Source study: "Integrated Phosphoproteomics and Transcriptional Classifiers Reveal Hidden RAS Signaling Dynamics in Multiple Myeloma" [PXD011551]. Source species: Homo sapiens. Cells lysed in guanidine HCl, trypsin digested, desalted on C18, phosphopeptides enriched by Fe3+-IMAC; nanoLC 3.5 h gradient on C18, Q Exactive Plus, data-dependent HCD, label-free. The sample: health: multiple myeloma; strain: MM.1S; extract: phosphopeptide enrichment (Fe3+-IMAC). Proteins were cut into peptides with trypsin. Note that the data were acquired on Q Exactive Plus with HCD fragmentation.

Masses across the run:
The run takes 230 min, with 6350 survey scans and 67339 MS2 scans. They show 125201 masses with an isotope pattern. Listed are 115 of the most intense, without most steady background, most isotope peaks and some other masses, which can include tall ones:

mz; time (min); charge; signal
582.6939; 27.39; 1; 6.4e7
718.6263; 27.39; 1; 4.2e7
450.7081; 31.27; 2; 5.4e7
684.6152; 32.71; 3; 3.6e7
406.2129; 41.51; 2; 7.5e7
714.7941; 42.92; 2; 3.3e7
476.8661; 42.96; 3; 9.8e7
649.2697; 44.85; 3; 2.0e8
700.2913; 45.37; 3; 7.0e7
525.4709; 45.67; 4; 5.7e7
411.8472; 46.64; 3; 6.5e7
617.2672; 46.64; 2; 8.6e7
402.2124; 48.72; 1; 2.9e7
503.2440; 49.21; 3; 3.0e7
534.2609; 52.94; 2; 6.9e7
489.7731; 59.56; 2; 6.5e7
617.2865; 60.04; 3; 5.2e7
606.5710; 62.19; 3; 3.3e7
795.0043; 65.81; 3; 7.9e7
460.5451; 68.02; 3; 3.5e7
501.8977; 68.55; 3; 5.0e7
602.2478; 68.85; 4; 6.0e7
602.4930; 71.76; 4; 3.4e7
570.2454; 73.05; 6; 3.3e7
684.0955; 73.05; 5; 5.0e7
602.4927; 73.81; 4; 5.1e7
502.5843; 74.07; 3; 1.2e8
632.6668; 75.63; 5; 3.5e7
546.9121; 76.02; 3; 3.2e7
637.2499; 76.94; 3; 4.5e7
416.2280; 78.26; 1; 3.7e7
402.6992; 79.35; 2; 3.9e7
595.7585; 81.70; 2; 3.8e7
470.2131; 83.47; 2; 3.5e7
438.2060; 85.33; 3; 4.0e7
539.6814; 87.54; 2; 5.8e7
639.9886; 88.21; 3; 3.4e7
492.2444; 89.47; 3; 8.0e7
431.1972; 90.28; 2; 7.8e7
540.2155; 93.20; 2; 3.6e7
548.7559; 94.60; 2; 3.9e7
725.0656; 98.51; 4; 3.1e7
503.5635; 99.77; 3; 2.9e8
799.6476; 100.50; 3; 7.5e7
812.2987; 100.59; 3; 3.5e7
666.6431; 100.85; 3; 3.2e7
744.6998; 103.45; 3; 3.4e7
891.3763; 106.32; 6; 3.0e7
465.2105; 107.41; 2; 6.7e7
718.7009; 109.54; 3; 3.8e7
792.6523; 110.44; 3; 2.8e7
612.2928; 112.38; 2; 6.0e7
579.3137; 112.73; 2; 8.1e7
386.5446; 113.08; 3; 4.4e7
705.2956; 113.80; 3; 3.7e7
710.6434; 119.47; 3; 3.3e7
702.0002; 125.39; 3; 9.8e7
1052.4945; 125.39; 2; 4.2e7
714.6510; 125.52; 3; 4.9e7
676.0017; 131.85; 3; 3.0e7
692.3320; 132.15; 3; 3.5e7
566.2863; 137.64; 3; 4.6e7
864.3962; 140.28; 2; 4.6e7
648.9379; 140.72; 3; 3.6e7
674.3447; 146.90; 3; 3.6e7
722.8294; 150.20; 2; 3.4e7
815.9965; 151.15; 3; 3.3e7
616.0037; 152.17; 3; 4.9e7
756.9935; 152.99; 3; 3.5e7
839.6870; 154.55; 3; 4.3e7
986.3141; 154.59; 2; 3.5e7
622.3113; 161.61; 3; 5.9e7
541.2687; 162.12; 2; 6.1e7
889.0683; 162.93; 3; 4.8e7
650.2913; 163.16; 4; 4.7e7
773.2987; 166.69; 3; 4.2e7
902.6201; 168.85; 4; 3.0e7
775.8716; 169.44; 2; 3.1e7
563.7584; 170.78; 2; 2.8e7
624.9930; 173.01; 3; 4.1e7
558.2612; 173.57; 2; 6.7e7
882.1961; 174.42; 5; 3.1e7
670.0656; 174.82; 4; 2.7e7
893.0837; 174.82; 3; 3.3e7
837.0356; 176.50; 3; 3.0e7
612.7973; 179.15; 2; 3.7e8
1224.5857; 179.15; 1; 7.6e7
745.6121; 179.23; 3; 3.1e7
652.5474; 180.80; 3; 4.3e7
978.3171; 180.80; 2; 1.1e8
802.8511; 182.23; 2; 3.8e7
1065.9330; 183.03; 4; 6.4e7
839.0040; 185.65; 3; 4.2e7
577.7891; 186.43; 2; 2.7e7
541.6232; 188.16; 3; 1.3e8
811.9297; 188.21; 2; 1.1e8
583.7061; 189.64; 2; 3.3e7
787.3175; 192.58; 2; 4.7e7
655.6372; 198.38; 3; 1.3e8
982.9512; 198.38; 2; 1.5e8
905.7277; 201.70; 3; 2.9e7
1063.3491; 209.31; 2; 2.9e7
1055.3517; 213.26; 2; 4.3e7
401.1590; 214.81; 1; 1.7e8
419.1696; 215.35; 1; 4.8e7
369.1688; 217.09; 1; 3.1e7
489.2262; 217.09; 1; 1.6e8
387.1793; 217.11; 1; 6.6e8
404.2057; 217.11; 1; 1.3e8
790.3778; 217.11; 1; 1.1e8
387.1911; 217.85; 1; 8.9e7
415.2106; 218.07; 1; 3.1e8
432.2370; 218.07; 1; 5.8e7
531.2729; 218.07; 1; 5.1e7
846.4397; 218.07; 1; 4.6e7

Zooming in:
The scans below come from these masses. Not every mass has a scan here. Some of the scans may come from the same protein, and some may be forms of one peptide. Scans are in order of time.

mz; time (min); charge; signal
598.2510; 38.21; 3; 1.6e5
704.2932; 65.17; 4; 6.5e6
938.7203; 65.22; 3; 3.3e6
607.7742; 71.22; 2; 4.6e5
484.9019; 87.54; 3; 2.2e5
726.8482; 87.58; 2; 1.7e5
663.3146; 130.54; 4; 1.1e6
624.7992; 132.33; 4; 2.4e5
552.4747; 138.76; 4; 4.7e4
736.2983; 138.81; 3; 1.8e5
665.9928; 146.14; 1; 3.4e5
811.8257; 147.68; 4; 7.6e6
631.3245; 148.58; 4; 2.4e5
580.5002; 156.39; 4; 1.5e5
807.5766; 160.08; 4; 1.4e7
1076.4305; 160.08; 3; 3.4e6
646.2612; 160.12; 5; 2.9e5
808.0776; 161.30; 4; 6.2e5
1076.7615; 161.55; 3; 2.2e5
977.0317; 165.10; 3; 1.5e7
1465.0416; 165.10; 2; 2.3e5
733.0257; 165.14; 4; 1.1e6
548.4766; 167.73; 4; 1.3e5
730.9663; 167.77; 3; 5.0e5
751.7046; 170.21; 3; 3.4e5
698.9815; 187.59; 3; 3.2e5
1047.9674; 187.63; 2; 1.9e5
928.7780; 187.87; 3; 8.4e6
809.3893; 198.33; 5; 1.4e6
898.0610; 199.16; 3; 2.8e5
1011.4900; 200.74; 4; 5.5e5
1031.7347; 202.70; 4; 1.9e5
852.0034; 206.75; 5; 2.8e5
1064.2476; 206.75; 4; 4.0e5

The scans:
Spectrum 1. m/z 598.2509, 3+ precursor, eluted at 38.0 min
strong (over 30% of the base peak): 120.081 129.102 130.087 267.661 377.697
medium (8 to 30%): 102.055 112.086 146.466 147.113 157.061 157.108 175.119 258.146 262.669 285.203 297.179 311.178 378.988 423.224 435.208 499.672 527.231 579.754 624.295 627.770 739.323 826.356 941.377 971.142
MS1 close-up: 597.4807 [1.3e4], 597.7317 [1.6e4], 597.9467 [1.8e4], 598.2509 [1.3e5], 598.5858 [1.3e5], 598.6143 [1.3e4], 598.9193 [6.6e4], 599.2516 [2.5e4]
Top candidate: RKPS[Phospho]TSDDSDSNFEK [0.40] or RKPSTS[Phospho]DDSDSNFEK [0.35] or RKPST[Phospho]SDDSDSNFEK [0.20]
From: DNA topoisomerase 2-alpha (TOP2A, P11388)
Annotation, assuming the first: {"129.102": "y1-H2O", "120.081": "imm. F", "130.087": "y1-NH3", "377.697": "b7-H3PO4++", "285.203": "b2", "147.113": "y1", "258.146": "y2-H2O", "624.295": "y5", "739.323": "y6", "826.356": "y7", "102.055": "imm. E", "435.208": "b8-H3PO4++", "423.224": "y3", "579.754": "b11-H3PO4++", "112.086": "imm. R-NH3", "941.377": "y8"}

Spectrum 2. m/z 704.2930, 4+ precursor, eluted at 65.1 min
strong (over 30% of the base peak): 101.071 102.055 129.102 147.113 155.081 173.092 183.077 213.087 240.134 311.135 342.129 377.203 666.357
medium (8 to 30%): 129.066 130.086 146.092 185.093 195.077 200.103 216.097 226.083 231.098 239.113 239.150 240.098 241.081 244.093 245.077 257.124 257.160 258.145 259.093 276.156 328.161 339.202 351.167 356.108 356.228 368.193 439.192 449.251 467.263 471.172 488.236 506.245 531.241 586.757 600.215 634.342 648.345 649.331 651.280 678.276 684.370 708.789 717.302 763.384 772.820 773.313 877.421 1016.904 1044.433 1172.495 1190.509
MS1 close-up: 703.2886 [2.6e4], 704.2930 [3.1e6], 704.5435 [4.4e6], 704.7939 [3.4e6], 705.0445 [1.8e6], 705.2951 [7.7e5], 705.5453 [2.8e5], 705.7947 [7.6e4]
Top candidate: EAQQKVPDEEENEES[Phospho]DNEKETEK [0.99]
From: DNA topoisomerase 2-alpha (TOP2A, P11388)
Annotation: {"129.102": "y1-H2O", "102.055": "a1", "311.135": "b3-H2O", "666.357": "b6-H2O", "342.129": "int PDE", "101.071": "imm. Q", "183.077": "b2-H2O", "173.092": "a2", "147.113": "y1", "377.203": "y3", "130.086": "y1-NH3", "471.172": "int PDEE", "439.192": "b4-H2O", "258.145": "y2-H2O", "506.245": "y4", "328.161": "int AQQ", "1190.509": "y10-H3PO4", "684.370": "b6", "356.228": "int QKV", "634.342": "y5", "600.215": "int PDEEE", "276.156": "y2", "877.421": "y7", "531.241": "y9-H3PO4++", "488.236": "y4-H2O", "717.302": "y12-H3PO4++", "1016.904": "y17-H3PO4++", "763.384": "y6"}

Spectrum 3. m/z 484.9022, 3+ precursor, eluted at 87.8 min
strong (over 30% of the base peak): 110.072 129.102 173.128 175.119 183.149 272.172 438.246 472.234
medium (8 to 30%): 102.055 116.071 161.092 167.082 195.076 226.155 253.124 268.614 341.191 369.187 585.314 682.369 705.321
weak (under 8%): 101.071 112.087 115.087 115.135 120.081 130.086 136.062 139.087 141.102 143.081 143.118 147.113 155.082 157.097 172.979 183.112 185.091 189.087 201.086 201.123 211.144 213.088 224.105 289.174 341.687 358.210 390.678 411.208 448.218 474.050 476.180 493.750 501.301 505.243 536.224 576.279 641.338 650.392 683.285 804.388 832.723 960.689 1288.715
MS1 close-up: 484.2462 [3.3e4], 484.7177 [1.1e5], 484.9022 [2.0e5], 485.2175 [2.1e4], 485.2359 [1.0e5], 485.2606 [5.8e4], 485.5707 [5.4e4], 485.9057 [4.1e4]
Top candidate: KTQM[Oxidation]AEVLPS[Phospho]PR [0.99]
From: DNA topoisomerase 2-alpha (TOP2A, P11388)
Annotation: {"438.246": "y4-H3PO4", "272.172": "y2", "175.119": "y1", "268.614": "y4++", "253.124": "b4++", "102.055": "imm. E", "705.321": "b6", "341.191": "y3-H3PO4", "576.279": "b5", "804.388": "b7", "112.087": "imm. R-NH3", "536.224": "y4", "650.392": "y6-H3PO4", "505.243": "b4", "358.210": "b3", "476.180": "int QM[Oxidation]AE", "101.071": "imm. Q"}

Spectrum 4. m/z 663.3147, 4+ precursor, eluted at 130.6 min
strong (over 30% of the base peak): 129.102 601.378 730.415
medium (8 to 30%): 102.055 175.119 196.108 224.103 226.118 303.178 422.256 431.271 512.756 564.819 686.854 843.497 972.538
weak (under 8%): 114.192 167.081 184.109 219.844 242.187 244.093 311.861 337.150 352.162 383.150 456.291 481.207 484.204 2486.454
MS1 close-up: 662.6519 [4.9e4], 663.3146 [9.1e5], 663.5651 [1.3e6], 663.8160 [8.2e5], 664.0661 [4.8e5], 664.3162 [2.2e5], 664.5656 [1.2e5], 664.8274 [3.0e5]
Top candidate: IKNENTEGS[Phospho]PQEDGVELEGLKQR [0.80] or IKNENT[Phospho]EGSPQEDGVELEGLKQR [0.10]
From: DNA topoisomerase 2-alpha (TOP2A, P11388)
Annotation, assuming the first: {"601.378": "y5", "730.415": "y6", "843.497": "y7", "972.538": "y8", "431.271": "y3", "564.819": "y10++", "686.854": "y12++", "175.119": "y1", "102.055": "imm. E", "303.178": "y2", "422.256": "y7++", "226.118": "int PQ", "244.093": "int NE", "242.187": "b2"}

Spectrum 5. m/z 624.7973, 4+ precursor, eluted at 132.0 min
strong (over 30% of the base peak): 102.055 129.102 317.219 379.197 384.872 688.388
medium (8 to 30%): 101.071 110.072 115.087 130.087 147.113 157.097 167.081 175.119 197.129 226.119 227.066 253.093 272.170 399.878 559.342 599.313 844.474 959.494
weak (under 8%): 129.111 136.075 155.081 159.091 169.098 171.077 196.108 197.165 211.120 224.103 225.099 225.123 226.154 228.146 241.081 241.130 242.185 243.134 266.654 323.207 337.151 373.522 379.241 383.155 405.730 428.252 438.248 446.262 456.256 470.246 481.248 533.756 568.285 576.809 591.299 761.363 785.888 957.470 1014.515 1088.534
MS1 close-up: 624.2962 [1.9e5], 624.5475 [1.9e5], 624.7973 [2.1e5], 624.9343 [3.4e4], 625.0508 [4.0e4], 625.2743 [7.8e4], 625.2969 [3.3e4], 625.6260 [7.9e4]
Top candidate: KIKNENTEGS[Phospho]PQEDGVELEGLK at M+2 [0.50] or KIKNEN[Deamidated]TEGS[Phospho]PQEDGVELEGLK at M+1 [0.10] or KIKN[Deamidated]ENTEGS[Phospho]PQEDGVELEGLK at M+1 [0.10] or KIKNENTEGS[Phospho]PQ[Deamidated]EDGVELEGLK at M+1 [0.10] or something else [0.20]
From: DNA topoisomerase 2-alpha (TOP2A, P11388)
Annotation, assuming the first: {"129.102": "y1-H2O", "317.219": "y3", "102.055": "imm. E", "688.388": "y6", "147.113": "y1", "559.342": "y5", "130.087": "y1-NH3", "959.494": "y9", "844.474": "y8", "101.071": "imm. Q", "446.262": "y4", "428.252": "y4-H2O", "1014.515": "b9", "242.185": "b2", "1088.534": "y10", "405.730": "b7-H2O++", "470.246": "b8-H2O++"}

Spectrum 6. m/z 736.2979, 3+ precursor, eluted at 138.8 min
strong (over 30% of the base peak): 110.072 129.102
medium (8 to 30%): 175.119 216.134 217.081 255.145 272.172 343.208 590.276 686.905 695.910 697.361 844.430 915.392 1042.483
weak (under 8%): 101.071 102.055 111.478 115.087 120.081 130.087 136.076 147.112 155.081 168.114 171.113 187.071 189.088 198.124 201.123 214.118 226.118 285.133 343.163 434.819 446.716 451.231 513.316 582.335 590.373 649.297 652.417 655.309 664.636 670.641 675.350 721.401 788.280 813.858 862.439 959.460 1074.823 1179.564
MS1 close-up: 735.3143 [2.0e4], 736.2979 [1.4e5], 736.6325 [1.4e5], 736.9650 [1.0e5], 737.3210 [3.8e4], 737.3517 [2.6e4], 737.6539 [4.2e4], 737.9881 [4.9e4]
Top candidate: SKGESDDFHM[Oxidation]DFDS[Phospho]AVAPR [0.99]
From: DNA topoisomerase 2-alpha (TOP2A, P11388)
Annotation: {"110.072": "imm. H", "175.119": "y1", "272.172": "y2", "343.208": "y3", "216.134": "b2", "844.430": "y8-H3PO4", "697.361": "y7-H3PO4", "255.145": "b3-H2O", "198.124": "b2-H2O", "582.335": "y6-H3PO4", "959.460": "y9-H3PO4", "102.055": "imm. E", "120.081": "imm. F", "513.316": "y5"}

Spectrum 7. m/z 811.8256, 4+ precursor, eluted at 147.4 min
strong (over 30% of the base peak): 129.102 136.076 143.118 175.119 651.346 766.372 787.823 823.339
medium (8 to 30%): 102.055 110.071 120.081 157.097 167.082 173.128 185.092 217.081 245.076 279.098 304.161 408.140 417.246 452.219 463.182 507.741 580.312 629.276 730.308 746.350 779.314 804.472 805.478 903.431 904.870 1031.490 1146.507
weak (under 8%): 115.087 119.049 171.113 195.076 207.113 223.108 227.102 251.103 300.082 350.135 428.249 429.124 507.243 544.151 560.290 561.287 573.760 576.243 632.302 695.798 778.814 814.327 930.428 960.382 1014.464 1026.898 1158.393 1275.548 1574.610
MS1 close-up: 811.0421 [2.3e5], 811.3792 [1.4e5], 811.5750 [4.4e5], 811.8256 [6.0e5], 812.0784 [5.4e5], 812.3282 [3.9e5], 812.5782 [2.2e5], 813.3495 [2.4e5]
Top candidate: GLKEGM[Oxidation]NPSYDEYADS[Phospho]DEDQHDAYLER at M+1 [0.99]
From: FACT complex subunit SSRP1 (SSRP1, Q08945)
Annotation: {"136.076": "imm. Y", "651.346": "y5", "175.119": "y1", "787.823": "y13-H3PO4++", "766.372": "y6", "823.339": "y14-H3PO4++", "143.118": "a2", "903.431": "y7", "746.350": "b7", "580.312": "y4", "245.076": "int DE", "730.308": "y12-H3PO4++", "417.246": "y3", "408.140": "int YDE", "185.092": "int PS", "110.071": "imm. H", "904.870": "y15-H3PO4++", "304.161": "y2", "1031.490": "y8", "157.097": "int PS-CO", "279.098": "int YD", "463.182": "int PSYD", "167.082": "int PS-H2O", "507.741": "y8-NH3++", "452.219": "y7++", "1146.507": "y9", "217.081": "int DE-CO", "629.276": "y10-H2O++", "102.055": "imm. E", "695.798": "y11++", "1275.548": "y10", "507.243": "y8-H2O++", "251.103": "int SY", "573.760": "y9++", "1014.464": "y8-NH3", "1026.898": "y17-H3PO4++", "632.302": "b6", "930.428": "b9", "350.135": "int YAD", "223.108": "int SY-CO", "428.249": "b4", "171.113": "b2"}

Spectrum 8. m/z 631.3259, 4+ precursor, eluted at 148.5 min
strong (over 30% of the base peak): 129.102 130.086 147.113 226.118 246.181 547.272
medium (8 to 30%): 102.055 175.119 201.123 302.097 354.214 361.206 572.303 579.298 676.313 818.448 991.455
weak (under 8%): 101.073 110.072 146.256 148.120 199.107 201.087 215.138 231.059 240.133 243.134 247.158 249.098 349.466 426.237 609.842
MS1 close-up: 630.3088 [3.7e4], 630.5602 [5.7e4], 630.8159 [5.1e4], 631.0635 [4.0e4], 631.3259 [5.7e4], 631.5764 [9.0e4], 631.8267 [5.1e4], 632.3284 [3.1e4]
Top candidate: LSNKELKPQKS[Phospho]VVSDLEADDVK [0.75] or LSNKELKPQKSVVS[Phospho]DLEADDVK [0.10]
From: DNA topoisomerase 2-alpha (TOP2A, P11388)
Annotation, assuming the first: {"129.102": "y1-H2O", "246.181": "y2", "547.272": "y5", "147.113": "y1", "226.118": "int PQ", "130.086": "y1-NH3", "676.313": "y6", "102.055": "imm. E", "201.123": "b2", "302.097": "int ADD", "818.448": "b15-H3PO4++", "991.455": "y9", "354.214": "int KPQ", "361.206": "y3", "572.303": "b5", "215.138": "int EL-CO", "231.059": "int DD", "201.087": "int EA", "243.134": "int EL", "426.237": "b4-NH3"}

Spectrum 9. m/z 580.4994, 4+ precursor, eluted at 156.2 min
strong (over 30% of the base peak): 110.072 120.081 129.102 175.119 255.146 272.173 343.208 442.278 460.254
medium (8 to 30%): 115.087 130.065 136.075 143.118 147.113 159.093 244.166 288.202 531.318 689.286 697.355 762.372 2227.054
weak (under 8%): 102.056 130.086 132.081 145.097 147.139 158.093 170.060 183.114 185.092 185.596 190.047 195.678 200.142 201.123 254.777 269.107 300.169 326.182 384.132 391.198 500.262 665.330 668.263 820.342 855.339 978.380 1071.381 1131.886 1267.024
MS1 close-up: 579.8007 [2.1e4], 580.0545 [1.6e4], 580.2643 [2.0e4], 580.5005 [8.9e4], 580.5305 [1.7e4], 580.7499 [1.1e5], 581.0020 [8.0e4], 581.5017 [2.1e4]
Against scan 6, the neutral mass is about 112.10 Da heavier. The peaks in common include scan 6's y1, y2 and y3.
Top candidate: KSKGESDDFHMDFDS[Phospho]AVAPR [0.90]
From: DNA topoisomerase 2-alpha (TOP2A, P11388)
Annotation: {"343.208": "y3", "272.173": "y2", "442.278": "y4", "175.119": "y1", "255.146": "y2-NH3", "110.072": "imm. H", "120.081": "imm. F", "689.286": "b12++", "697.355": "y7-H3PO4", "820.342": "b14++", "158.093": "y1-NH3", "384.132": "int HMD", "326.182": "y3-NH3", "102.056": "imm. E", "269.107": "int HM"}

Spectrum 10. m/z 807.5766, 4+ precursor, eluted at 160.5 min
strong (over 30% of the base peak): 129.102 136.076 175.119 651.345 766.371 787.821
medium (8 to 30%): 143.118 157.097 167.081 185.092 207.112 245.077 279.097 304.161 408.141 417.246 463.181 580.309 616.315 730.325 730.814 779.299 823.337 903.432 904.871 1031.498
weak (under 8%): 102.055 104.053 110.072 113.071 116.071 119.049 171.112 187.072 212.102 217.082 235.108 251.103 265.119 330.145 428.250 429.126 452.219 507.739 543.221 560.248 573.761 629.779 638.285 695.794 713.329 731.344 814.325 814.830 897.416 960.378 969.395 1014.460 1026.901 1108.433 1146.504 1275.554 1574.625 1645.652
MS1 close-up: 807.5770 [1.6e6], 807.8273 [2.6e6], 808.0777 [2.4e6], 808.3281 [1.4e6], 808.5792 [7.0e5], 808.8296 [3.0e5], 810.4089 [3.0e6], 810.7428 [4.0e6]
Top candidate: GLKEGMNPSYDEYADS[Phospho]DEDQHDAYLER [0.99]
From: FACT complex subunit SSRP1 (SSRP1, Q08945)
Annotation: {"136.076": "imm. Y", "651.345": "y5", "787.821": "y13-H3PO4++", "766.371": "y6", "175.119": "y1", "823.337": "y14-H3PO4++", "143.118": "a2", "903.432": "y7", "245.077": "int DE", "417.246": "y3", "904.871": "y15-H3PO4++", "1031.498": "y8", "408.141": "int YDE", "580.309": "y4", "279.097": "int YD", "304.161": "y2", "463.181": "int PSYD", "185.092": "int PS", "616.315": "b6", "157.097": "int PS-CO", "779.299": "y12++", "167.081": "int PS-H2O", "207.112": "int YA-CO", "1146.504": "y9", "713.329": "b7-NH3", "110.072": "imm. H", "695.794": "y11++", "428.250": "b4", "171.112": "b2", "507.739": "y8-NH3++", "102.055": "imm. E", "251.103": "int SY", "1026.901": "y17-H3PO4++", "452.219": "y7++", "1645.652": "y14-H3PO4", "638.285": "y10++", "235.108": "int YA", "573.761": "y9++", "1014.460": "y8-NH3", "897.416": "b9-NH3", "969.395": "y16-H3PO4++", "1574.625": "y13-H3PO4", "104.053": "imm. M", "1275.554": "y10", "1108.433": "y18-H3PO4++", "217.082": "int DE-CO", "212.102": "int NP", "187.072": "int EG"}

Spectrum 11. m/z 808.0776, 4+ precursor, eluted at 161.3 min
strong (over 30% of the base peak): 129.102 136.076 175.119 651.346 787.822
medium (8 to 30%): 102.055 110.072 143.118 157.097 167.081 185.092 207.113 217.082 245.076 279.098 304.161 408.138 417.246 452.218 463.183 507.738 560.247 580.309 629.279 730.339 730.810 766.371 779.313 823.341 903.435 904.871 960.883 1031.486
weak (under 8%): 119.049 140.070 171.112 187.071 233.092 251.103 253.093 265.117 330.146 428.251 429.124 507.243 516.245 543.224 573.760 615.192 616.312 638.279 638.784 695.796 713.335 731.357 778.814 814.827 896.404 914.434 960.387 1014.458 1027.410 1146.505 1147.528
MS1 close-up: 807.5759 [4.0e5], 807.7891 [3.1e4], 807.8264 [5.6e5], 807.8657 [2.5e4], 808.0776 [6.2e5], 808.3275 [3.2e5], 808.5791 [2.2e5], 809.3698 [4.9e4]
Top candidate: GLKEGMNPSYDEYADS[Phospho]DEDQHDAYLER at M+2 [0.99]
From: FACT complex subunit SSRP1 (SSRP1, Q08945)
Annotation: {"136.076": "imm. Y", "787.822": "y13-H3PO4++", "175.119": "y1", "651.346": "y5", "143.118": "a2", "766.371": "y6", "823.341": "y14-H3PO4++", "903.435": "y7", "245.076": "int DE", "417.246": "y3", "580.309": "y4", "904.871": "y15-H3PO4++", "463.183": "int PSYD", "185.092": "int PS", "1031.486": "y8", "279.098": "int YD", "167.081": "int PS-H2O", "304.161": "y2", "157.097": "int PS-CO", "408.138": "int YDE", "217.082": "int DE-CO", "452.218": "y7++", "507.738": "y8-NH3++", "102.055": "imm. E", "629.279": "y10-H2O++", "110.072": "imm. H", "251.103": "int SY", "1146.505": "y9", "507.243": "y8-H2O++", "695.796": "y11++", "171.112": "b2", "428.251": "b4", "616.312": "b6", "638.784": "y10++ M+1", "713.335": "b7-NH3", "638.279": "y10++", "233.092": "int SY-H2O", "516.245": "y8++", "1014.458": "y8-NH3", "573.760": "y9++", "187.071": "int EG", "253.093": "int HD", "914.434": "b9"}

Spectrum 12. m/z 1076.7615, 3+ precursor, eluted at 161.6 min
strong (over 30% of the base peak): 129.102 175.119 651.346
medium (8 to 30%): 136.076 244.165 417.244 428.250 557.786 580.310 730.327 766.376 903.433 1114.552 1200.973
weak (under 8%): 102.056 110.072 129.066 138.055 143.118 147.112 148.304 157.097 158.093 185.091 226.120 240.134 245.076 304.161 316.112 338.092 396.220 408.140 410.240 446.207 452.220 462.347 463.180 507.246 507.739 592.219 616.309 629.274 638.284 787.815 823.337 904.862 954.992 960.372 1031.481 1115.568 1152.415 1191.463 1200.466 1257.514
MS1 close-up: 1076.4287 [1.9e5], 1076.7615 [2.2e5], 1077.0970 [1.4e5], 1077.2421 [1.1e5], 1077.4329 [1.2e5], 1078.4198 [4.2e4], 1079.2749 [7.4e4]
Top candidate: GLKEGMNPSYDEYADS[Phospho]DEDQHDAYLER at M+1 [0.95]
From: FACT complex subunit SSRP1 (SSRP1, Q08945)
Annotation: {"175.119": "y1", "651.346": "y5", "766.376": "y6", "903.433": "y7", "136.076": "imm. Y", "580.310": "y4", "417.244": "y3", "428.250": "b4", "304.161": "y2", "1031.481": "y8", "463.180": "int PSYD", "787.815": "y13-H3PO4++", "143.118": "a2", "452.220": "y7++", "629.274": "y10-H2O++", "904.862": "y15-H3PO4++", "507.739": "y8-NH3++", "823.337": "y14-H3PO4++", "408.140": "int YDE", "185.091": "int PS", "110.072": "imm. H", "410.240": "b4-H2O", "245.076": "int DE", "1257.514": "y21-H3PO4++", "616.309": "b6", "638.284": "y10++", "507.246": "y8-H2O++", "102.056": "imm. E", "157.097": "int PS-CO", "158.093": "y1-NH3", "446.207": "int KEGM"}

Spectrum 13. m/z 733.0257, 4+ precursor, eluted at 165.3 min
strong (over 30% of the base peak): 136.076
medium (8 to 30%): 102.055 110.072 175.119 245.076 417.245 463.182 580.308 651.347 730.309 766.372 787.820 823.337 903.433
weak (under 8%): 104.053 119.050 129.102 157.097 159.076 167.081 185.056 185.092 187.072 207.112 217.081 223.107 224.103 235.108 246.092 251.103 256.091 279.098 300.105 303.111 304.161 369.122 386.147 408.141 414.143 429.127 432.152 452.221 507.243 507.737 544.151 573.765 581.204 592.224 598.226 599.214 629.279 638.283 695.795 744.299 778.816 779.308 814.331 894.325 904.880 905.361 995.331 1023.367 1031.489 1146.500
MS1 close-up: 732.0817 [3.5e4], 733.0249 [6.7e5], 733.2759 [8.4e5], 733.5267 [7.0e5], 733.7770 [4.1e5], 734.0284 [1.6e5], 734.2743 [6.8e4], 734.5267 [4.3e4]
Compared with scan 10, this peptide measures about 298.20 Da lighter. Recurring here: scan 10's y5, y6, y7, y7++, y8, y9++, y10++ and y11++.
Top candidate: EGMNPSYDEYADS[Phospho]DEDQHDAYLER [0.99]
From: FACT complex subunit SSRP1 (SSRP1, Q08945)
Annotation: {"136.076": "imm. Y", "787.820": "y13-H3PO4++", "766.372": "y6", "651.347": "y5", "175.119": "y1", "730.309": "y12-H3PO4++", "903.433": "y7", "463.182": "int PSYD", "823.337": "y14-H3PO4++", "245.076": "int DE", "417.245": "y3", "102.055": "a1", "110.072": "imm. H", "580.308": "y4", "507.737": "y8-NH3++", "300.105": "b3-H2O", "414.143": "b4-H2O", "304.161": "y2", "629.279": "y10-H2O++", "104.053": "imm. M", "246.092": "int MN", "187.072": "b2", "779.308": "b7", "452.221": "y7++", "1031.489": "y8", "279.098": "int YD", "157.097": "int PS-CO", "592.224": "int PSYDE", "207.112": "int YA-CO", "638.283": "y10++", "507.243": "y8-H2O++", "408.141": "int YDE", "217.081": "int DE-CO", "695.795": "y11++", "185.092": "int PS", "573.765": "y9++", "1023.367": "b9", "904.880": "y15-H3PO4++", "432.152": "b4", "251.103": "int SY", "167.081": "int PS-H2O", "223.107": "int SY-CO", "159.076": "a2", "894.325": "b8", "235.108": "int YA", "303.111": "int GMN", "599.214": "b6-NH3", "598.226": "b6-H2O"}

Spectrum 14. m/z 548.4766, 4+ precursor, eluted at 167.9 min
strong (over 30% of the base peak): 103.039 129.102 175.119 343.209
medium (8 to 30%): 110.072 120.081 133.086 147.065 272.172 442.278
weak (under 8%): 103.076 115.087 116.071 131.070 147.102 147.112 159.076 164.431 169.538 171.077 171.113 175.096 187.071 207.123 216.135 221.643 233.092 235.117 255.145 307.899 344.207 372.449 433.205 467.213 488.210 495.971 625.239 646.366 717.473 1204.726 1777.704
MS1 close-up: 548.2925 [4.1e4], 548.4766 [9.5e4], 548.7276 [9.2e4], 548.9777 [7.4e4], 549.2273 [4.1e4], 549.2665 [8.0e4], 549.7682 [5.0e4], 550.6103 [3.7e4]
Against scan 6, the neutral mass is about 15.99 Da lighter. Shared peaks include that scan's b2, y1, y2 and y3.
Top candidate: SKGESDDFHMDFDS[Phospho]AVAPR [0.85] or something else [0.15]
From: DNA topoisomerase 2-alpha (TOP2A, P11388)
Annotation: {"343.209": "y3", "175.119": "y1", "120.081": "imm. F", "272.172": "y2", "442.278": "y4", "110.072": "imm. H", "625.239": "b11++", "255.145": "b3-H2O", "216.135": "b2", "221.643": "y4++"}

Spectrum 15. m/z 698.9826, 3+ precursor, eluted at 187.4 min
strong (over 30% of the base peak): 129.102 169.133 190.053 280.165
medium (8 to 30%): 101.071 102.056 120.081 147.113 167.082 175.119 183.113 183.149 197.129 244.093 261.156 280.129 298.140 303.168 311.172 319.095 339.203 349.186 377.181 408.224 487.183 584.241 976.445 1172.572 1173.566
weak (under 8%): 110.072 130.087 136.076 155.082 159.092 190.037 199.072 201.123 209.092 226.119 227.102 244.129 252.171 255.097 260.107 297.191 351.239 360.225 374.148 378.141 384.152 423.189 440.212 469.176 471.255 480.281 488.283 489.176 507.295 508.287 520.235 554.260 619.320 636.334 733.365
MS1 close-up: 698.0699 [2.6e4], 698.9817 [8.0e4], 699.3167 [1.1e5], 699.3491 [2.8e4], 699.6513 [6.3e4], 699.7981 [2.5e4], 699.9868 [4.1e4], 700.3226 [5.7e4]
Top candidate: [Acetyl]-M[Oxidation]EVS[Phospho]PLQPVNENMQVNK [0.99]
From: DNA topoisomerase 2-alpha (TOP2A, P11388)
Annotation: {"190.053": "b1", "129.102": "y1-H2O", "101.071": "imm. Q", "319.095": "b2", "261.156": "y2", "584.241": "b5-H3PO4", "976.445": "y8", "339.203": "int PLQ", "147.113": "y1", "311.172": "int PVN", "102.056": "imm. E", "487.183": "b4-H3PO4", "1173.566": "y10 M+1", "1172.572": "y10", "360.225": "y3", "378.141": "int S[Phospho]PL", "255.097": "b2-CH4SO", "130.087": "y1-NH3", "619.320": "y5", "733.365": "y6", "374.148": "int NMQ", "244.129": "y2-NH3", "488.283": "y4", "489.176": "int NENM", "554.260": "int PVNEN", "471.255": "y4-NH3", "440.212": "int PVNE"}

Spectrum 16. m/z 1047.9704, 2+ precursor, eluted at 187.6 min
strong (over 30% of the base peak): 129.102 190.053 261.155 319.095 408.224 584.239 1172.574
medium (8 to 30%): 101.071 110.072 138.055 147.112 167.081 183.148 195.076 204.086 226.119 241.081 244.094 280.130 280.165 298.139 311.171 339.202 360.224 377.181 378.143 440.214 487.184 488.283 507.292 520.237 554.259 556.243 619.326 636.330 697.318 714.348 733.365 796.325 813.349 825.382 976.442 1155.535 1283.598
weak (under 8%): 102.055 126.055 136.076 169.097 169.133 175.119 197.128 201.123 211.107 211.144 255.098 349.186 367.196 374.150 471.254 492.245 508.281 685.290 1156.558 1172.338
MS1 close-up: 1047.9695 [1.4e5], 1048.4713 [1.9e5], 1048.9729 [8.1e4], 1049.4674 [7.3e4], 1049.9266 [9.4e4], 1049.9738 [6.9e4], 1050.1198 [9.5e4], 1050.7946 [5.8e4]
The same neutral mass as scan 15, at another charge and at about the same time. Shared peaks include that scan's y1, y2, y3, y4, y5, y6, y8 and y10.
Top candidate: [Acetyl]-M[Oxidation]EVS[Phospho]PLQPVNENMQVNK [0.99]
From: DNA topoisomerase 2-alpha (TOP2A, P11388)
Annotation: {"1172.574": "y10", "190.053": "b1", "584.239": "b5-H3PO4", "261.155": "y2", "129.102": "y1-H2O", "319.095": "b2", "487.184": "b4-H3PO4", "339.202": "int PLQ", "825.382": "b7-H3PO4", "697.318": "b6-H3PO4", "976.442": "y8", "1155.535": "y10-NH3", "360.224": "y3", "226.119": "int QP", "440.214": "int PVNE", "619.326": "y5", "147.112": "y1", "488.283": "y4", "183.148": "int PL-CO", "101.071": "imm. Q", "554.259": "int PVNEN", "244.094": "int NE", "733.365": "y6", "311.171": "int PVN", "1283.598": "y11-NH3", "378.143": "int S[Phospho]PL", "197.128": "int PV", "255.098": "b2-CH4SO", "211.144": "int PL", "374.150": "int NMQ", "102.055": "imm. E", "471.254": "y4-NH3", "169.133": "int PV-CO"}

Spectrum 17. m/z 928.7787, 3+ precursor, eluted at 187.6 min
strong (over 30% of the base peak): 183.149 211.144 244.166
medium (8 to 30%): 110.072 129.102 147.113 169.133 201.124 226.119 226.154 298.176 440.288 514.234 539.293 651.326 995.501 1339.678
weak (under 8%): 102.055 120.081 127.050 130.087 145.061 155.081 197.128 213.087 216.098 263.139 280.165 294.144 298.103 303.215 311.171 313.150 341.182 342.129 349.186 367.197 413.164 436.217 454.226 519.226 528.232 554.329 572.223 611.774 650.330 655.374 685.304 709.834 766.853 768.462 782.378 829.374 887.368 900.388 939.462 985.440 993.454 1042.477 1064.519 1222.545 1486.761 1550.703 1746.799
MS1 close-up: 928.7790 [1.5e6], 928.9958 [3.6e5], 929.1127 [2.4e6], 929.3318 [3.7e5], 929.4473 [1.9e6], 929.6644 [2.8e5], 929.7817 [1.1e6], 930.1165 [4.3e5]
Top candidate: GSVPLSSS[Phospho]PPATHFPDETEITNPVPK [0.55] or GSVPLS[Phospho]SSPPATHFPDETEITNPVPK [0.20] or GSVPLSS[Phospho]SPPATHFPDETEITNPVPK [0.15]
From: DNA topoisomerase 2-alpha (TOP2A, P11388)
Annotation, assuming the first: {"244.166": "y2", "183.149": "int PL-CO", "211.144": "int PL", "226.119": "b3-H2O", "995.501": "y18++", "110.072": "imm. H", "1339.678": "y12", "298.176": "int PLS", "226.154": "y2-H2O", "129.102": "y1-H2O", "440.288": "y4", "147.113": "y1", "169.133": "int VP-CO", "651.326": "int PPATHF", "201.124": "int LS", "367.197": "int PPAT", "342.129": "int PDE", "280.165": "int PLS-H2O", "197.128": "int VP", "120.081": "imm. F", "655.374": "y6", "311.171": "int NPV", "572.223": "int PDETE", "341.182": "b4", "127.050": "b2-H2O", "554.329": "y5", "213.087": "int PD", "829.374": "b16++", "145.061": "b2", "685.304": "int PDETEI", "216.098": "int TN", "102.055": "imm. E", "768.462": "y7", "313.150": "int TNP", "130.087": "y1-NH3"}

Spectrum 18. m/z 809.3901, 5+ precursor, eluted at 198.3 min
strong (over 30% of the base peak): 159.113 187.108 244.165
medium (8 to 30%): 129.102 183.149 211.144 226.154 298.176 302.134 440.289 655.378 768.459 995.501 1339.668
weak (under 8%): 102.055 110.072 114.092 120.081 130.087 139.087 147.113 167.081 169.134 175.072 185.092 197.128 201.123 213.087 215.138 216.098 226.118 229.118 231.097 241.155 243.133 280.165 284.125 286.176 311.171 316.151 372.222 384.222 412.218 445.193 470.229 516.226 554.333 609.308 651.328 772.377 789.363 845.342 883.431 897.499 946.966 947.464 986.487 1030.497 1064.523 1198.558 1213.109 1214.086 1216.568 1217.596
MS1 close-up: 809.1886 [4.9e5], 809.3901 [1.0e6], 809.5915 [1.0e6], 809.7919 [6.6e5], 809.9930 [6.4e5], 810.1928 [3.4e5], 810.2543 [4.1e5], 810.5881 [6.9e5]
Top candidate: SVVSDLEADDVKGSVPLSSS[Phospho]PPATHFPDETEITNPVPK at M+1 [0.45] or SVVSDLEADDVKGS[Phospho]VPLSSSPPATHFPDETEITNPVPK at M+1 [0.15] or SVVSDLEADDVKGSVPLSS[Phospho]SPPATHFPDETEITNPVPK at M+1 [0.10] or SVVSDLEADDVKGSVPLS[Phospho]SSPPATHFPDETEITNPVPK at M+1 [0.10] or something else [0.20]
From: DNA topoisomerase 2-alpha (TOP2A, P11388)
Annotation, assuming the first: {"159.113": "a2", "187.108": "b2", "244.165": "y2", "129.102": "y1-H2O", "183.149": "int PL-CO", "655.378": "y6", "995.501": "y18++", "440.289": "y4", "1339.668": "y12", "298.176": "int PLS", "211.144": "int PL", "226.154": "y2-H2O", "302.134": "int VSD", "768.459": "y7", "286.176": "b3", "102.055": "imm. E", "169.134": "int VP-CO", "201.123": "int LS", "147.113": "y1", "947.464": "y17++ M+1", "316.151": "int SDL", "284.125": "int VSD-H2O", "110.072": "imm. H", "197.128": "int VP", "372.222": "int VKGS", "243.133": "int LE", "120.081": "imm. F", "215.138": "int IT", "216.098": "int TN", "897.499": "y8", "412.218": "int TNPV", "946.966": "y17++", "130.087": "y1-NH3", "311.171": "int NPV", "445.193": "int SDLE", "213.087": "int PD", "280.165": "int PLS-H2O", "554.333": "y5", "470.229": "b5-H2O", "986.487": "y18-H2O++", "231.097": "int ET", "229.118": "int DL", "651.328": "int PPATHF", "185.092": "int PD-CO", "175.072": "int SS"}

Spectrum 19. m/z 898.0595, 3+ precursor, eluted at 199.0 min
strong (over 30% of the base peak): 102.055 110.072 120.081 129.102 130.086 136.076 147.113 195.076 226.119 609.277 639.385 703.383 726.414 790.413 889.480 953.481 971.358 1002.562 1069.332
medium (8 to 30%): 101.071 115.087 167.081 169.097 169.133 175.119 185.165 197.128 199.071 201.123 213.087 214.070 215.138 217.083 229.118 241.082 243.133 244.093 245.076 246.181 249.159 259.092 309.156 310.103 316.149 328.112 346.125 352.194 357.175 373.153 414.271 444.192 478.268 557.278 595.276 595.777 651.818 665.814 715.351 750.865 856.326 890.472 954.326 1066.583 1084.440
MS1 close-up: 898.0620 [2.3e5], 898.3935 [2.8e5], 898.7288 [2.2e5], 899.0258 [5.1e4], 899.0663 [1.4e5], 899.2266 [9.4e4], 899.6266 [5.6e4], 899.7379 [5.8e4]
Top candidate: LENEGS[Phospho]DEDIETDVLYSPQM[Oxidation]ALK [0.85] or something else [0.15]
From: Protein O-GlcNAcase (OGA, O60502)
Annotation: {"136.076": "imm. Y", "790.413": "y7", "703.383": "y6", "726.414": "y7-CH4SO", "953.481": "y8", "147.113": "y1", "639.385": "y6-CH4SO", "889.480": "y8-CH4SO", "102.055": "imm. E", "129.102": "y1-H2O", "1069.332": "b9", "971.358": "b9-H3PO4", "130.086": "y1-NH3", "1002.562": "y9-CH4SO", "243.133": "b2", "1084.440": "b10-H3PO4", "328.112": "int ETD-H2O", "352.194": "y6++", "215.138": "a2", "373.153": "int PQM[Oxidation]", "954.326": "b8", "478.268": "y4", "357.175": "b3", "346.125": "int ETD", "557.278": "int PQM[Oxidation]AL", "444.192": "int PQM[Oxidation]A", "414.271": "y4-CH4SO", "101.071": "imm. Q", "856.326": "b8-H3PO4", "316.149": "int TDV"}

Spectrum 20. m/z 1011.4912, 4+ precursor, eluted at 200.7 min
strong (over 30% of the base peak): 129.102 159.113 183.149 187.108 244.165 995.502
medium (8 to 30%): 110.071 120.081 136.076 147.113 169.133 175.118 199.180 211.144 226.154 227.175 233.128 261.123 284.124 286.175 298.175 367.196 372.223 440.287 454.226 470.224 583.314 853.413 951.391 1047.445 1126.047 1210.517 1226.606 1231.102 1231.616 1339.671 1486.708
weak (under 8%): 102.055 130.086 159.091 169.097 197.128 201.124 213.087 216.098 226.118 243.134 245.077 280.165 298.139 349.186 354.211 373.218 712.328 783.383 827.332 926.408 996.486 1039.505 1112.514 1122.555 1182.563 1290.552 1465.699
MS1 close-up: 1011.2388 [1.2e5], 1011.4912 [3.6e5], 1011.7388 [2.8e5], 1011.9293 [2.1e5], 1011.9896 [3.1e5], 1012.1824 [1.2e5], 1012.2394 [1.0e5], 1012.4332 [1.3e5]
Top candidate: SVVS[Phospho]DLEADDVKGSVPLSSSPPATHFPDETEITNPVPK at M+1 [0.70] or SVVSDLEADDVKGS[Phospho]VPLSSSPPATHFPDETEITNPVPK at M+1 [0.15]
From: DNA topoisomerase 2-alpha (TOP2A, P11388)
Annotation, assuming the first: {"244.165": "y2", "159.113": "a2", "187.108": "b2", "129.102": "y1-H2O", "995.502": "y18++", "183.149": "int PL-CO", "1339.671": "y12", "226.154": "y2-H2O", "120.081": "imm. F", "440.287": "y4", "110.071": "imm. H", "169.133": "int VP-CO", "211.144": "int PL", "147.113": "y1", "298.175": "int PLS", "1126.047": "y21++", "583.314": "b6-H3PO4", "470.224": "b5-H3PO4", "372.223": "int VKGS", "286.175": "b3", "367.196": "int PPAT", "169.097": "b2-H2O", "245.077": "int DE", "197.128": "int VP", "130.086": "y1-NH3", "102.055": "imm. E", "216.098": "int TN", "280.165": "int PLS-H2O", "783.383": "b8-H3PO4", "201.124": "int LS", "1112.514": "b11-H3PO4", "213.087": "int PD", "243.134": "int LE"}

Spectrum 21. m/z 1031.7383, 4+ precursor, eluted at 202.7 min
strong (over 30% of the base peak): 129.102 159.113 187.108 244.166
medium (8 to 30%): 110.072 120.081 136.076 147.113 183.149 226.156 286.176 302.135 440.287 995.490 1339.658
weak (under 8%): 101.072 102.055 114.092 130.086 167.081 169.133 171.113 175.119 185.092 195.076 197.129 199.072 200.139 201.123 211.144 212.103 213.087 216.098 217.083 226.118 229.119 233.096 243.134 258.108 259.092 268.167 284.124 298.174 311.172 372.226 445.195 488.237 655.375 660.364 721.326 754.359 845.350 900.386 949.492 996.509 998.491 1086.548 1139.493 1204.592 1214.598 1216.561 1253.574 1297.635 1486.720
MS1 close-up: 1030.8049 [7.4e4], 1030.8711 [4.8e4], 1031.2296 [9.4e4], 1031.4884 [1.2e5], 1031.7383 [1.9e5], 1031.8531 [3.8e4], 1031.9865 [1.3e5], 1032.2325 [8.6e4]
Top candidate: SVVSDLEADDVKGS[Phospho]VPLSSS[Phospho]PPATHFPDETEITNPVPK at M+2 [0.30] or SVVSDLEADDVKGSVPLS[Phospho]SS[Phospho]PPATHFPDETEITNPVPK at M+2 [0.15] or SVVSDLEADDVKGSVPLSS[Phospho]S[Phospho]PPATHFPDETEITNPVPK at M+2 [0.10] or SVVSDLEADDVKGS[Phospho]VPLSS[Phospho]SPPATHFPDETEITNPVPK at M+2 [0.05] or something else [0.40]
From: DNA topoisomerase 2-alpha (TOP2A, P11388), if the peptide is right
Annotation, assuming the first: {"159.113": "a2", "187.108": "b2", "244.166": "y2", "129.102": "y1-H2O", "183.149": "int PL-CO", "226.156": "y2-H2O", "110.072": "imm. H", "120.081": "imm. F", "147.113": "y1", "286.176": "b3", "995.490": "y18++", "302.135": "int VSD", "1339.658": "y12", "440.287": "y4", "169.133": "int VP-CO", "213.087": "int PD", "102.055": "imm. E", "284.124": "int VSD-H2O", "201.123": "int LS", "229.119": "int DL", "211.144": "int PL", "216.098": "int TN", "212.103": "int NP", "185.092": "int PD-CO", "311.172": "int NPV", "1486.720": "y13", "298.174": "int PLS", "243.134": "int LE", "488.237": "b5", "197.129": "int VP", "130.086": "y1-NH3", "268.167": "b3-H2O", "655.375": "y6", "445.195": "int SDLE", "1297.635": "b13-H2O"}

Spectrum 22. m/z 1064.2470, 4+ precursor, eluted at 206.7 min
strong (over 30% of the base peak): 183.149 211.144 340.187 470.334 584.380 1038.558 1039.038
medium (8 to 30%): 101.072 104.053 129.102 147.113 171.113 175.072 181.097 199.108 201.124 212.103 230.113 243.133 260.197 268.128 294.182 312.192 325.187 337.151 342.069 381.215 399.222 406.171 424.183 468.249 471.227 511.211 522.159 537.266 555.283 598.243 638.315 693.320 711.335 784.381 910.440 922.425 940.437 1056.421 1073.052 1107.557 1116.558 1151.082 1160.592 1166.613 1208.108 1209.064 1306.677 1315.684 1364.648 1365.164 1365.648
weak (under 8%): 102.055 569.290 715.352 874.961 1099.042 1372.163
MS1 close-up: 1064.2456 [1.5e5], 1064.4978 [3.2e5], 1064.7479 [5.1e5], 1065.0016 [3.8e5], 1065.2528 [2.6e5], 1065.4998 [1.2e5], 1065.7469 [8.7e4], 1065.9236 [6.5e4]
Top candidate: SSS[Phospho]PTSSLTQPIEMPTLSSS[Phospho]PTEERPTVGPGQQDNPLLK [0.65] or SSS[Phospho]PTSSLTQPIEMPTLSSSPT[Phospho]EERPTVGPGQQDNPLLK [0.05] or something else [0.30]
From: Lysine-specific demethylase 3B (KDM3B, Q7LBC6), if the peptide is right
Annotation, assuming the first: {"340.187": "int PIE", "470.334": "y4", "584.380": "y5", "471.227": "int PIEM", "1315.684": "y25-H3PO4++", "260.197": "y2", "294.182": "int PTL-H2O", "129.102": "y1-H2O", "104.053": "imm. M", "1073.052": "y20-H3PO4++", "522.159": "b5-H2O", "1166.613": "y11", "1116.558": "y21-H3PO4++", "147.113": "y1", "212.103": "int GPG", "399.222": "int PTLS", "101.072": "imm. Q", "312.192": "int PTL", "325.187": "int NPL", "1056.421": "b10", "175.072": "b2", "1209.064": "y22++", "1364.648": "y25++", "342.069": "b3", "874.961": "y16++", "102.055": "imm. E"}

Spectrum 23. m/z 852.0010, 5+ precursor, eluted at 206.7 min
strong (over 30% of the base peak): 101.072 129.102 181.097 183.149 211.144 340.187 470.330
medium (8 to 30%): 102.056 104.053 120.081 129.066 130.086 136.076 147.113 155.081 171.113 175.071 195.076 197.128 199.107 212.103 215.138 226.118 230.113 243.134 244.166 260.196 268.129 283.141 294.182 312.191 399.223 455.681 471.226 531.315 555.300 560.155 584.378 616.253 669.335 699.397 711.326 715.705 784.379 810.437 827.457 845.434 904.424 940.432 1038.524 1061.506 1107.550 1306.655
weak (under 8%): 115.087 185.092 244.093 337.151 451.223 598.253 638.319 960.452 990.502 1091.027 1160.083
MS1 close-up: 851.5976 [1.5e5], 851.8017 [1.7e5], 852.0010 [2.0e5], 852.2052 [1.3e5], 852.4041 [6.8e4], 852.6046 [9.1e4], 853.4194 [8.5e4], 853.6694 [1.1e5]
Top candidate: SSS[Phospho]PTSSLTQPIEMPTLSSS[Phospho]PTEERPTVGPGQQDNPLLK at M+2 [0.25] or SSS[Phospho]PTSSLTQPIEMPTLS[Phospho]SSPTEERPTVGPGQQDNPLLK at M+2 [0.10] or SSS[Phospho]PTSSLTQPIEMPTLSS[Phospho]SPTEERPTVGPGQQDNPLLK at M+2 [0.05] or SSSPTS[Phospho]SLTQPIEMPTLSSS[Phospho]PTEERPTVGPGQQDNPLLK at M+2 [0.05] or something else [0.55]
From: Lysine-specific demethylase 3B (KDM3B, Q7LBC6), if the peptide is right
Annotation, assuming the first: {"340.187": "int PIE", "101.072": "imm. Q", "470.330": "y4", "129.102": "y1-H2O", "147.113": "y1", "471.226": "int PIEM", "584.378": "y5", "212.103": "int GPG", "102.056": "imm. E", "294.182": "int PTL-H2O", "555.300": "y10++", "260.196": "y2", "1038.524": "y19++", "130.086": "y1-NH3", "175.071": "b2", "827.457": "y7", "399.223": "int PTLS", "699.397": "y6", "810.437": "y15++", "104.053": "imm. M", "312.191": "int PTL", "283.141": "int PGQ", "616.253": "b7-H3PO4", "244.093": "b3-H3PO4", "1160.083": "y22-H3PO4++"}

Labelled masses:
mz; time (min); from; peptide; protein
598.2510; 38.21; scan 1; RKPS[Phospho]TSDDSDSNFEK (site uncertain); TOP2A
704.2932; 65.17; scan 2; EAQQKVPDEEENEES[Phospho]DNEKETEK; TOP2A
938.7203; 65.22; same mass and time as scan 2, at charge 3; EAQQKVPDEEENEES[Phospho]DNEKETEK; TOP2A
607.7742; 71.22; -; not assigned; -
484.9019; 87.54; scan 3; KTQM[Oxidation]AEVLPS[Phospho]PR; TOP2A
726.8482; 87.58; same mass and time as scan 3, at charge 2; KTQM[Oxidation]AEVLPS[Phospho]PR; TOP2A
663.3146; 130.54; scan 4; IKNENTEGS[Phospho]PQEDGVELEGLKQR (site uncertain); TOP2A
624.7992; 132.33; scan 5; KIKNENTEGS[Phospho]PQEDGVELEGLK at M+2 (uncertain); TOP2A
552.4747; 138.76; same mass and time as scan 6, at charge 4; SKGESDDFHM[Oxidation]DFDS[Phospho]AVAPR; TOP2A
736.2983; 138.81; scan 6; SKGESDDFHM[Oxidation]DFDS[Phospho]AVAPR; TOP2A
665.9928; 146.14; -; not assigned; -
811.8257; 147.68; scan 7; GLKEGM[Oxidation]NPSYDEYADS[Phospho]DEDQHDAYLER at M+1; SSRP1
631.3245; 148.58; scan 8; LSNKELKPQKS[Phospho]VVSDLEADDVK (site uncertain); TOP2A
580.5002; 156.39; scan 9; KSKGESDDFHMDFDS[Phospho]AVAPR; TOP2A
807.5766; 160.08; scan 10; GLKEGMNPSYDEYADS[Phospho]DEDQHDAYLER; SSRP1
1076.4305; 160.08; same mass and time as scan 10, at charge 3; GLKEGMNPSYDEYADS[Phospho]DEDQHDAYLER; SSRP1
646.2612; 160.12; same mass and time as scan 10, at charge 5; GLKEGMNPSYDEYADS[Phospho]DEDQHDAYLER; SSRP1
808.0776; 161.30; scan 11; GLKEGMNPSYDEYADS[Phospho]DEDQHDAYLER at M+2; SSRP1
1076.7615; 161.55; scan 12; GLKEGMNPSYDEYADS[Phospho]DEDQHDAYLER at M+1; SSRP1
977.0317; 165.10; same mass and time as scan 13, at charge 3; EGMNPSYDEYADS[Phospho]DEDQHDAYLER; SSRP1
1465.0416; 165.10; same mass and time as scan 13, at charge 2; EGMNPSYDEYADS[Phospho]DEDQHDAYLER; SSRP1
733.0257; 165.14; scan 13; EGMNPSYDEYADS[Phospho]DEDQHDAYLER; SSRP1
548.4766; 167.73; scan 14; SKGESDDFHMDFDS[Phospho]AVAPR; TOP2A
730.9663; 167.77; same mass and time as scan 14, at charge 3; SKGESDDFHMDFDS[Phospho]AVAPR; TOP2A
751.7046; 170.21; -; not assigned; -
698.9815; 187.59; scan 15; [Acetyl]-M[Oxidation]EVS[Phospho]PLQPVNENMQVNK; TOP2A
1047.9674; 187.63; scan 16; [Acetyl]-M[Oxidation]EVS[Phospho]PLQPVNENMQVNK; TOP2A
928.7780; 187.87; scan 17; GSVPLSSS[Phospho]PPATHFPDETEITNPVPK (site uncertain); TOP2A
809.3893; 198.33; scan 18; SVVSDLEADDVKGSVPLSSS[Phospho]PPATHFPDETEITNPVPK at M+1 (site uncertain); TOP2A
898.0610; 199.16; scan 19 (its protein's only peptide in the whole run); LENEGS[Phospho]DEDIETDVLYSPQM[Oxidation]ALK; OGA (rests on one peptide)
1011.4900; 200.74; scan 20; SVVS[Phospho]DLEADDVKGSVPLSSSPPATHFPDETEITNPVPK at M+1 (site uncertain); TOP2A
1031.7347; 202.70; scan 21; SVVSDLEADDVKGS[Phospho]VPLSSS[Phospho]PPATHFPDETEITNPVPK at M+2 (only a guess); TOP2A, if the peptide is right
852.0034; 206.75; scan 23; SSS[Phospho]PTSSLTQPIEMPTLSSS[Phospho]PTEERPTVGPGQQDNPLLK at M+2 (only a guess); KDM3B, if the peptide is right
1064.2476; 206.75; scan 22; SSS[Phospho]PTSSLTQPIEMPTLSSS[Phospho]PTEERPTVGPGQQDNPLLK (uncertain); KDM3B, if the peptide is right

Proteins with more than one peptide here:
- Scans 1, 2, 3, 4, 5, 6, 8, 9, 14, 15, 16, 17, 18 and 20: 11 peptides of DNA topoisomerase 2-alpha (TOP2A, P11388). These scans cover residues 1-17, 1092-1114, 1204-1215, 1238-1261, 1364-1411, 1466-1480 and 1490-1509 of its 1531 residues. Scan 21 may belong here too.
- Scans 7, 10, 11, 12 and 13: 2 peptides of FACT complex subunit SSRP1 (SSRP1, Q08945). These scans cover residues 429-455 of its 709 residues.